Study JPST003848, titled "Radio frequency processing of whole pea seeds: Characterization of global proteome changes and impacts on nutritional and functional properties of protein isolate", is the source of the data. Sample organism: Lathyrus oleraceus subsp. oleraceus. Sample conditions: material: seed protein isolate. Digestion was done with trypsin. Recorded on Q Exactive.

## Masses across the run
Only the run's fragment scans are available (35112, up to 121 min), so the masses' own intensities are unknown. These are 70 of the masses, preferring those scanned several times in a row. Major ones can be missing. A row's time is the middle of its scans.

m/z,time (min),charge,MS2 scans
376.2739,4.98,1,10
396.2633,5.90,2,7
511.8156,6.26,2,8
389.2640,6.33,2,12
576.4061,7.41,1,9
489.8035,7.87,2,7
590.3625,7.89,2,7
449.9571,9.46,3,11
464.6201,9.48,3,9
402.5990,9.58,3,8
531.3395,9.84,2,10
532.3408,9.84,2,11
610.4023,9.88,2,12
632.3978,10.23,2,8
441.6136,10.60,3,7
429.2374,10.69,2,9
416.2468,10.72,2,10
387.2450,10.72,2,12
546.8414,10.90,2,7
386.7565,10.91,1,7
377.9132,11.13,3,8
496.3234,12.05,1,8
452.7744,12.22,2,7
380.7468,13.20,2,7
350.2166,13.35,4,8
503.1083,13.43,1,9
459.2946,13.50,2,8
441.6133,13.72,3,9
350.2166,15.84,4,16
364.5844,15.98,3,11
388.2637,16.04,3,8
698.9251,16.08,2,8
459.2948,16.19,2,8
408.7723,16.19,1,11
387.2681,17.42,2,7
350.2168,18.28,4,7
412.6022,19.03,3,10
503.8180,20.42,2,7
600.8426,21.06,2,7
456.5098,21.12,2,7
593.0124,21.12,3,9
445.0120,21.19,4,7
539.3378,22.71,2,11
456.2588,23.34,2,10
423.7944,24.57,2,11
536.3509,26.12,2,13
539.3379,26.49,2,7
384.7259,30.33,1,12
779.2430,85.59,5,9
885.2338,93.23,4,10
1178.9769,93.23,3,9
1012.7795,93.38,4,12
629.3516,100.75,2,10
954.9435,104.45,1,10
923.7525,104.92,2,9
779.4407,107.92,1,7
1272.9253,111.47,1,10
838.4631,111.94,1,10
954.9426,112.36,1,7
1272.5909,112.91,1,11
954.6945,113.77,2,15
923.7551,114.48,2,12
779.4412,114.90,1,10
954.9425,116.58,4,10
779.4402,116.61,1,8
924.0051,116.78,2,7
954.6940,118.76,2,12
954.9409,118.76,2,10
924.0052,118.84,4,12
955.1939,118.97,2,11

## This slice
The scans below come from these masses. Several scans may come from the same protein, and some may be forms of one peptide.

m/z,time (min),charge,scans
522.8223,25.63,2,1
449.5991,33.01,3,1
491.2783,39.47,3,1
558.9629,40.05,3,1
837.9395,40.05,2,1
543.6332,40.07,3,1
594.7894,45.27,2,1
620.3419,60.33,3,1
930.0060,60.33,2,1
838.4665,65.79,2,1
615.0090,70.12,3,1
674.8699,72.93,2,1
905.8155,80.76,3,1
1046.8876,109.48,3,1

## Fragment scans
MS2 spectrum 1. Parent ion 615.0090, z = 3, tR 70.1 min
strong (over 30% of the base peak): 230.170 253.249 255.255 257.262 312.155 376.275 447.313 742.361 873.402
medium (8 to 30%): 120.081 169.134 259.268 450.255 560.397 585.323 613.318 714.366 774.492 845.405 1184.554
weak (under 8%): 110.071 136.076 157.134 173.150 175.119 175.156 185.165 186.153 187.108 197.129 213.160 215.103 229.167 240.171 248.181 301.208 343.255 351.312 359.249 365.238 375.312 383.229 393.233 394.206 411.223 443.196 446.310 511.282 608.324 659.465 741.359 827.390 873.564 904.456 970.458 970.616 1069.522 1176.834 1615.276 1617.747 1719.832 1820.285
Candidates:
- (+229.16)-YGYEMPVDVLAK(+229.16), probability 99%
Fragment matches:
742.361: b4
447.313: y2
873.402: b5
376.275: y1
312.155: internal-PVD
230.170: intact tag
560.397: y3
613.318: b3
714.366: a4
169.134: internal-PV-CO
1184.554: b8
450.255: b2
585.323: a3
845.405: a5
774.492: y5
659.465: y4
393.233: b1
197.129: internal-PV
187.108: internal-VD-CO
365.238: a1
136.076: imm. Y
215.103: internal-VD
873.564: y6
443.196: internal-MPVD
411.223: internal-PVDV
185.165: internal-VL-CO
1069.522: b7
970.616: y7
213.160: internal-VL
970.458: b6
359.249: y1-NH3

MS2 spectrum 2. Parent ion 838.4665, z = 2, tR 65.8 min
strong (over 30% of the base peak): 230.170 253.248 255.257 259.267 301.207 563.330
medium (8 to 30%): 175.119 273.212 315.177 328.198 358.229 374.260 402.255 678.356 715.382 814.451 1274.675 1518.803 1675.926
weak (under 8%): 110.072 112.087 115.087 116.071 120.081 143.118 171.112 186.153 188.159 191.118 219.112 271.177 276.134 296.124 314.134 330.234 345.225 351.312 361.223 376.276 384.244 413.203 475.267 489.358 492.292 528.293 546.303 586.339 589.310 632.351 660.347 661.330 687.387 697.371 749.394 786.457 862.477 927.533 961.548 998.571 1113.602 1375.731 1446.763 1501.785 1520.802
Candidates:
- (+229.16)-ATPSEVLAN(+0.98)AFGLR, probability 99%
Fragment matches:
563.330: y5
230.170: intact tag
301.207: b1
715.382: b5
402.255: b2
175.119: y1
678.356: y6
273.212: a1
814.451: b6
374.260: a2
1274.675: y12
1675.926: p
328.198: y3-NH3
927.533: b7
276.134: internal-AFG
120.081: imm. F
687.387: a5
413.203: internal-PSEV
314.134: internal-PSE
475.267: y4-NH3
1113.602: b9
271.177: y2-NH3
661.330: y6-NH3
492.292: y4
546.303: y5-NH3
786.457: a6
589.310: y11^2
961.548: y9
862.477: y8
296.124: internal-PSE-H2O
143.118: internal-GL-CO
171.112: internal-GL
345.225: y3
219.112: internal-AF
1375.731: y13
112.087: imm. R-NH3
384.244: b2-H2O
191.118: internal-AF-CO
749.394: y7
998.571: b8
586.339: b4
697.371: b5-H2O

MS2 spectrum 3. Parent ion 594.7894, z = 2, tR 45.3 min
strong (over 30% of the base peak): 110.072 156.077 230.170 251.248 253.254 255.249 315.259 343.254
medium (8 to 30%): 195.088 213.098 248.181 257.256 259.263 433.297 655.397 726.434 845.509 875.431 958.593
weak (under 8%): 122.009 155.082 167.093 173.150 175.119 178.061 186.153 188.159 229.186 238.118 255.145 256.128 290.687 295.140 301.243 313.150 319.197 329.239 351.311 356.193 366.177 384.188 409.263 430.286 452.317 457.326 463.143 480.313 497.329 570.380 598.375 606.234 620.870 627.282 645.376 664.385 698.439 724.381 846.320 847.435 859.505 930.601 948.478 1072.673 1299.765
Candidates:
- [+229.1629]-LPGTGAC[+45.9877]TGH, probability 90%
Fragment matches:
230.170: intact tag
156.077: y1
110.072: imm. H
343.254: b1
315.259: a1
213.098: y2
655.397: b5
726.434: b6
195.088: y2-H2O
875.431: b7
698.439: a6
598.375: b4
846.320: y9
384.188: internal-PGTGA
497.329: b3
463.143: y4
313.150: internal-PGTG
847.435: a7
256.128: internal-PGT
238.118: internal-PGT-H2O
570.380: a4

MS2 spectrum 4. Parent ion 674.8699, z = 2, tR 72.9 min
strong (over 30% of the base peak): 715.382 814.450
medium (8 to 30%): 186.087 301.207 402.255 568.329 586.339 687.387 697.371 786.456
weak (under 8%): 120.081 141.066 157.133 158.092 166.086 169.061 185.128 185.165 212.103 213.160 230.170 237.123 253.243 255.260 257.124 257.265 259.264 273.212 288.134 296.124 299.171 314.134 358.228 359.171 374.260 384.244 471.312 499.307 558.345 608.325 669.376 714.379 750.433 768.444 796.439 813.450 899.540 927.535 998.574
Relative to scan 2, this peptide measures about 327.19 Da lighter. Shared peaks include that scan's b1, b2, b4, b5, b6, b7 and b8.
Candidates:
- (+229.16)-ATPSEVLANAF, probability 99%
Fragment matches:
715.382: b5
814.450: b6
402.255: b2
687.387: a5
697.371: b5-H2O
786.456: a6
186.087: internal-AN
568.329: b4-H2O
301.207: b1
586.339: b4
230.170: intact tag
158.092: internal-AN-CO
166.086: y1
927.535: b7
120.081: imm. F
374.260: a2
273.212: a1
237.123: y2
185.128: internal-LA
471.312: a3
257.124: internal-ANA
796.439: b6-H2O
157.133: internal-LA-CO
299.171: internal-LAN
558.345: a4
899.540: a7
499.307: b3
998.574: b8
384.244: b2-H2O
213.160: internal-VL
314.134: internal-PSE
185.165: internal-VL-CO
296.124: internal-PSE-H2O

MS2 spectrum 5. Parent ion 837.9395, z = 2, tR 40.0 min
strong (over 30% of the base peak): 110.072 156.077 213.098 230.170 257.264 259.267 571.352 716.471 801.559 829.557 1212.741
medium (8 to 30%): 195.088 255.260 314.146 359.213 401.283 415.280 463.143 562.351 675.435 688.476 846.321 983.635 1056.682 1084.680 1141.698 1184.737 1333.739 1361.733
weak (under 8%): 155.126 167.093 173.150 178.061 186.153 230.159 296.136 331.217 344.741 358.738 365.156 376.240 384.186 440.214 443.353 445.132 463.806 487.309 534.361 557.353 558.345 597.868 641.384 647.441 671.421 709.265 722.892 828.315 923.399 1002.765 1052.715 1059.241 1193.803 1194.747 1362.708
Relative to scan 3, this peptide measures about 486.30 Da heavier. Shared peaks include scan 3's y1, y2, y4 and y9. Moved by the same mass: scan 3's b1 to 829.557 (b3 here), b3 to 983.635 (b5 here), b4 to 1084.680 (b6 here), b5 to 1141.698 (b7 here), b6 to 1212.741 (b8 here).
Candidates:
- [+229.1629]-EK[+229.1629]LPGTGAC[+45.9877]TGH, probability 90%
Fragment matches:
156.077: y1
110.072: imm. H
716.471: b2
230.170: intact tag
213.098: y2
1212.741: b8
829.557: b3
801.559: a3
571.352: b7^2
1184.737: a8
1084.680: b6
688.476: a2
846.321: y9
562.351: b7-H2O^2
1056.682: a6
1361.733: b9
359.213: b1
983.635: b5
314.146: y3
1333.739: a9
1141.698: b7
195.088: y2-H2O
463.143: y4
331.217: a1
597.868: b8-H2O^2
722.892: b10-H2O^2
384.186: internal-PGTGA
828.315: y9-H2O
296.136: y3-H2O
445.132: y4-H2O

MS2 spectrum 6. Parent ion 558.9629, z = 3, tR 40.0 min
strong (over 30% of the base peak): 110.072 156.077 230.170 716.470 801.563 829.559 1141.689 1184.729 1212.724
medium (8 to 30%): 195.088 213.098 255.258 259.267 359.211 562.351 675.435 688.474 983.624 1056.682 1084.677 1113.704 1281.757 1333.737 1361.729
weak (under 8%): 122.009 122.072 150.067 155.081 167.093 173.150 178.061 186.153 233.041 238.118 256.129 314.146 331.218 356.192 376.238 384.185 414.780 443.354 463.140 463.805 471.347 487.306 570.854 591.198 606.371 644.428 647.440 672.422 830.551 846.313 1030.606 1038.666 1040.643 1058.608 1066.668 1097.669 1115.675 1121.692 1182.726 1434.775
The same neutral mass as scan 5, at another charge and at about the same time. The peaks in common include scan 5's b7, b8, b9, y1, y2, y3, y4 and y9.
Candidates:
- [+229.1629]-EK[+229.1629]LPGTGAC[+45.9877]TGH, probability 90%
Fragment matches:
156.077: y1
1141.689: b7
110.072: imm. H
1184.729: a8
1212.724: b8
801.563: a3
829.559: b3
230.170: intact tag
716.470: b2
213.098: y2
1084.677: b6
688.474: a2
1056.682: a6
983.624: b5
1333.737: a9
562.351: b7-H2O^2
359.211: b1
195.088: y2-H2O
1361.729: b9
1113.704: a7
1066.668: b6-H2O
331.218: a1
314.146: y3
471.347: internal-K[+229.1629]L
238.118: internal-PGT-H2O
463.140: y4
384.185: internal-PGTGA
155.081: internal-PG
256.129: internal-PGT
463.805: b4^2
846.313: y9
443.354: internal-K[+229.1629]L-CO
591.198: y6

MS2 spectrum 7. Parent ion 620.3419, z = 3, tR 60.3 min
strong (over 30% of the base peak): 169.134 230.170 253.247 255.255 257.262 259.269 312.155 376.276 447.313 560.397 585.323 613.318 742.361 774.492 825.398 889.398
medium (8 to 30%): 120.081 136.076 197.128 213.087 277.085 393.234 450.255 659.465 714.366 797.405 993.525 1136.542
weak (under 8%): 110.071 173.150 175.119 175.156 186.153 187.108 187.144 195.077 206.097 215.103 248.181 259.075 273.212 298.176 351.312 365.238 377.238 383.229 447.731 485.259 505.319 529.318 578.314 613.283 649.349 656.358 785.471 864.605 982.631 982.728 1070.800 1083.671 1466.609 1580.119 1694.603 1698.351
Compared with scan 1, the neutral mass is about 16.00 Da heavier. Shared peaks include that scan's b2, b3, b4, y1, y2, y3, y4 and y5. Moved by the same mass: scan 1's b5 to 889.398.
Candidates:
- (+229.16)-YGYEM(+15.99)PVDVLAK(+229.16), probability 99%
Fragment matches:
742.361: b4
230.170: intact tag
447.313: y2
376.276: y1
613.318: b3
169.134: internal-PV-CO
560.397: y3
889.398: b5
312.155: internal-PVD
585.323: a3
774.492: y5
825.398: b5-CH4SO
450.255: b2
1136.542: b8-CH4SO
714.366: a4
659.465: y4
393.234: b1
136.076: imm. Y
277.085: internal-EM(+15.99)
197.128: internal-PV
365.238: a1
187.108: internal-VD-CO
259.075: internal-EM(+15.99)-H2O
215.103: internal-VD

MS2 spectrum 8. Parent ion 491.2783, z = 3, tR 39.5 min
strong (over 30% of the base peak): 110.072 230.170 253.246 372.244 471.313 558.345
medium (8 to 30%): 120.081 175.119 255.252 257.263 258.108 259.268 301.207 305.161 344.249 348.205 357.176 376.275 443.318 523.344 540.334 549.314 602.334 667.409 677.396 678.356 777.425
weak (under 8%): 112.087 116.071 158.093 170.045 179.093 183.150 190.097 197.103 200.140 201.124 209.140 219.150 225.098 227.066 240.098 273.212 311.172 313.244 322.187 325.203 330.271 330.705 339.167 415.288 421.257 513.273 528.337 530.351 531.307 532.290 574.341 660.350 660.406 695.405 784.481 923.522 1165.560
Candidates:
- (+229.16)-AAVSHVQ(+0.98)QVFR, probability 99%
Fragment matches:
110.072: imm. H
558.345: b4
230.170: intact tag
372.244: b2
471.313: b3
678.356: y5
540.334: b4-H2O
777.425: y6
175.119: y1
301.207: b1
549.314: y4
667.409: a5
357.176: internal-VQ(+0.98)Q
305.161: y2-NH3
120.081: imm. F
443.318: a3
258.108: internal-Q(+0.98)Q
677.396: b5-H2O
344.249: a2
348.205: b5^2
530.351: a4
158.093: y1-NH3
273.212: a1
322.187: y2
923.522: b7
532.290: y4-NH3
225.098: internal-SH
421.257: y3
197.103: internal-SH-CO
531.307: y4-H2O
695.405: b5
112.087: imm. R-NH3

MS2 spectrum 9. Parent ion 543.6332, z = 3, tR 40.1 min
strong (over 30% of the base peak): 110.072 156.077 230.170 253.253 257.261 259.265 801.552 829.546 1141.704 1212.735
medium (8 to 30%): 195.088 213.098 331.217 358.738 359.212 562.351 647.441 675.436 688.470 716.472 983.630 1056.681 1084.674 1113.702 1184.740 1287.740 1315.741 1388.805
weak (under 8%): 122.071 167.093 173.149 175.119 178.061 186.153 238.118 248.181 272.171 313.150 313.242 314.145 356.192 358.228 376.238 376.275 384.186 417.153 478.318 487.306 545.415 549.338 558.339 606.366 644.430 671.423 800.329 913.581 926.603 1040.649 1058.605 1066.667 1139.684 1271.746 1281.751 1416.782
Against scan 5, the neutral mass is about 45.99 Da lighter. Shared peaks include that scan's b3, b5, b6, b7, b8, y1, y2 and y3. Shifted by that mass: scan 5's b9 to 1315.741, y4 to 417.153, y9 to 800.329.
Candidates:
- [+229.1629]-EK[+229.1629]LPGTGACTGH, probability 90%
Fragment matches:
156.077: y1
110.072: imm. H
1141.704: b7
230.170: intact tag
829.546: b3
801.552: a3
1212.735: b8
213.098: y2
688.470: a2
1184.740: a8
1056.681: a6
983.630: b5
1315.741: b9
562.351: b7-H2O^2
358.738: b2^2
1084.674: b6
359.212: b1
1287.740: a9
195.088: y2-H2O
716.472: b2
1113.702: a7
331.217: a1
314.145: y3
800.329: y9
926.603: b4
417.153: y4
1416.782: b10
1066.667: b6-H2O
313.150: internal-PGTG
384.186: internal-PGTGA

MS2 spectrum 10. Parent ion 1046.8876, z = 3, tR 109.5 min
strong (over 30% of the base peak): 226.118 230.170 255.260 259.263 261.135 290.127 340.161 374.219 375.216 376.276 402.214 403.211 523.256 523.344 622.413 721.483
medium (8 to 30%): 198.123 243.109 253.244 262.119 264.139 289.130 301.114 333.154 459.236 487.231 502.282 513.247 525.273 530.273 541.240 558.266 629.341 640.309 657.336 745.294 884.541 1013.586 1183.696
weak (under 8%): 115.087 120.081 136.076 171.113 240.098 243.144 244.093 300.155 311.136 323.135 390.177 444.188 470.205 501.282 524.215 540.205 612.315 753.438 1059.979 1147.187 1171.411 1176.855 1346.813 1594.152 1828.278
Candidates:
- (+229.16)-VVPQNFVVAEQAGEEEGLEYVVFK(+229.16), probability 90%
Fragment matches:
523.344: y2
622.413: y3
376.276: y1
340.161: internal-PQN
230.170: intact tag
721.483: y4
884.541: y5
487.231: internal-PQNF
1183.696: b9
1013.586: b7
120.081: imm. F
136.076: imm. Y
390.177: internal-QNF
300.155: internal-VAE

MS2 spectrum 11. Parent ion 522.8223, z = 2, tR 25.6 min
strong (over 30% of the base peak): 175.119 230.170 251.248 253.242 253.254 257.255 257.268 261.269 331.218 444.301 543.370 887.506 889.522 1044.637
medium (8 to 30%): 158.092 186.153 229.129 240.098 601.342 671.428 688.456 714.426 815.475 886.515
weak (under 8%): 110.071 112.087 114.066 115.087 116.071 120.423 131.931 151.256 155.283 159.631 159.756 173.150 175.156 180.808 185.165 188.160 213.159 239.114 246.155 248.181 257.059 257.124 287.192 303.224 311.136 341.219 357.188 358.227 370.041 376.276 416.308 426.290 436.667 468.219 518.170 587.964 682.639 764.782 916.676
Candidates:
- (+229.16)-TLVQQAR, probability 99%
Fragment matches:
1044.637: p
444.301: b2
543.370: b3
230.170: intact tag
175.119: y1
331.218: b1
671.428: b4
158.092: y1-NH3
229.129: y2-NH3
714.426: y6
601.342: y5
357.188: y3-NH3
341.219: internal-LVQ
426.290: b2-H2O
303.224: a1
416.308: a2
246.155: y2
112.087: imm. R-NH3

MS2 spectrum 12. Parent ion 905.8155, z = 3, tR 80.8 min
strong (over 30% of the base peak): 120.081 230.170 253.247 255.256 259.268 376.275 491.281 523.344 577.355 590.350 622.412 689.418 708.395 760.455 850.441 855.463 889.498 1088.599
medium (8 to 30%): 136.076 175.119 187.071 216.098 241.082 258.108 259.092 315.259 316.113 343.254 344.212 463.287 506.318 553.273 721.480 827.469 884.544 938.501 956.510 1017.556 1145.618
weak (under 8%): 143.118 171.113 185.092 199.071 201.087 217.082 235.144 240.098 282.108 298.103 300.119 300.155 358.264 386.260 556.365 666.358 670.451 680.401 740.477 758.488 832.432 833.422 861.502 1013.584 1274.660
Compared with scan 10, this peptide measures about 423.22 Da lighter. Shared peaks include that scan's y1, y2, y3, y4 and y5.
Candidates:
- (+229.16)-NFVVAEQAGEEEGLEYVVFK(+229.16), probability 99%
Fragment matches:
689.418: b4
590.350: b3
760.455: b5
523.344: y2
230.170: intact tag
889.498: b6
376.275: y1
622.412: y3
491.281: b2
1088.599: b8
120.081: imm. F
506.318: y2-NH3
1017.556: b7
721.480: y4
136.076: imm. Y
884.544: y5
187.071: internal-GE
241.082: internal-EE-H2O
344.212: b1
316.113: internal-GEE
463.287: a2
1145.618: b9
259.092: internal-EE
258.108: internal-EQ
240.098: internal-EQ-H2O
298.103: internal-GEE-H2O
171.113: internal-VA
201.087: internal-AE
300.155: internal-VAE
1013.584: y6
1274.660: b10
358.264: y1-H2O
143.118: internal-VA-CO
861.502: a6

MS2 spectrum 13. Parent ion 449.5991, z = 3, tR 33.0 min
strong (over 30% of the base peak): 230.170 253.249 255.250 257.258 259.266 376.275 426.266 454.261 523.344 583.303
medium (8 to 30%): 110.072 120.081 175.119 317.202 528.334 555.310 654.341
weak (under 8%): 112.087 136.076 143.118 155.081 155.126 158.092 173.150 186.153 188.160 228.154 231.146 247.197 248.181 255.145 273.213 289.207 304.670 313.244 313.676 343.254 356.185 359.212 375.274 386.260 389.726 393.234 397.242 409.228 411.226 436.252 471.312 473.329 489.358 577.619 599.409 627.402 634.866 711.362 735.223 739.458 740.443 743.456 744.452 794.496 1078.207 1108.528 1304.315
Candidates:
- (+229.16)-SHEAGIFK(+229.16), probability 98%
Fragment matches:
230.170: intact tag
454.261: b2
426.266: a2
583.303: b3
523.344: y2
376.275: y1
110.072: imm. H
654.341: b4
317.202: b1
120.081: imm. F
555.310: a3
356.185: b5^2
711.362: b5
289.207: a1
436.252: b2-H2O

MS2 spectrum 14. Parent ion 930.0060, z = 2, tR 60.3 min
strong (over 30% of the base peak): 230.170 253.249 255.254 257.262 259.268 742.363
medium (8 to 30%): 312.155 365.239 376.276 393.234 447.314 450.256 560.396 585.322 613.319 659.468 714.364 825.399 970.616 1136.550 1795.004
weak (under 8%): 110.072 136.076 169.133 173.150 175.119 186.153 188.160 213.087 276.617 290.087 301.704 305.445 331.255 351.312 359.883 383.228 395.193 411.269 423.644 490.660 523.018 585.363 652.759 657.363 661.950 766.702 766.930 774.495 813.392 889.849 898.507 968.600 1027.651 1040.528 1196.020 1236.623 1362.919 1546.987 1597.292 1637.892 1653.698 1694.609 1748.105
Same neutral mass as scan 7, at another charge and at about the same time. Shared peaks include that scan's b2, b3, b4, y1, y2, y3, y4 and y5.
Candidates:
- (+229.16)-YGYEM(+15.99)PVDVLAK(+229.16), probability 99%
Fragment matches:
230.170: intact tag
742.363: b4
376.276: y1
585.322: a3
447.314: y2
613.319: b3
1136.550: b8-CH4SO
560.396: y3
714.364: a4
365.239: a1
450.256: b2
659.468: y4
825.399: b5-CH4SO
393.234: b1
312.155: internal-PVD
970.616: y7
774.495: y5
136.076: imm. Y

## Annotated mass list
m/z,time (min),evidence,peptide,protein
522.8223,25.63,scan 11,(+229.16)-TLVQQAR,Proteasome subunit alpha type (A0A9D5BKT1)
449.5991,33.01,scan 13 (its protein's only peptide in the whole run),(+229.16)-SHEAGIFK(+229.16),Sorting nexin-1 (A0A9D4W5B3) (rests on one peptide)
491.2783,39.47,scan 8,(+229.16)-AAVSHVQ(+0.98)QVFR,LEGJ
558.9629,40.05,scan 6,[+229.1629]-EK[+229.1629]LPGTGAC[+45.9877]TGH,DHN3
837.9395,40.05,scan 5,[+229.1629]-EK[+229.1629]LPGTGAC[+45.9877]TGH,DHN3
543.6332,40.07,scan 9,[+229.1629]-EK[+229.1629]LPGTGACTGH,DHN3
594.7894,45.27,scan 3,[+229.1629]-LPGTGAC[+45.9877]TGH,DHN3
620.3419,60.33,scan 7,(+229.16)-YGYEM(+15.99)PVDVLAK(+229.16),Proteasome subunit alpha type (A0A9D5BKT1)
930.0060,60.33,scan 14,(+229.16)-YGYEM(+15.99)PVDVLAK(+229.16),Proteasome subunit alpha type (A0A9D5BKT1)
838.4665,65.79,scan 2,(+229.16)-ATPSEVLAN(+0.98)AFGLR,LEGJ
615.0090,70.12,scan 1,(+229.16)-YGYEMPVDVLAK(+229.16),Proteasome subunit alpha type (A0A9D5BKT1)
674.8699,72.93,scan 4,(+229.16)-ATPSEVLANAF,LEGJ
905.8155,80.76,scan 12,(+229.16)-NFVVAEQAGEEEGLEYVVFK(+229.16),LEGJ (or a close relative)
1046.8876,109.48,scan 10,(+229.16)-VVPQNFVVAEQAGEEEGLEYVVFK(+229.16),LEGJ (or a close relative)

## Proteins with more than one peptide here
- Scans 1, 7, 11 and 14: 2 peptides of Proteasome subunit alpha type (KIW84_013565, A0A9D5BKT1). These scans cover residues 89-95 and 105-116 of its 246 residues.
- Scans 2, 4, 8, 10 and 12: 5 peptides of Legumin J (LEGJ, P05692). These scans cover residues 425-448 and 453-477 of its 503 residues. 2 of the peptides could also come from a close relative.
- Scans 3, 5, 6 and 9: 2 peptides of Dehydrin DHN3 (DHN3, P28641). These scans cover residues 221-232 of its 232 residues.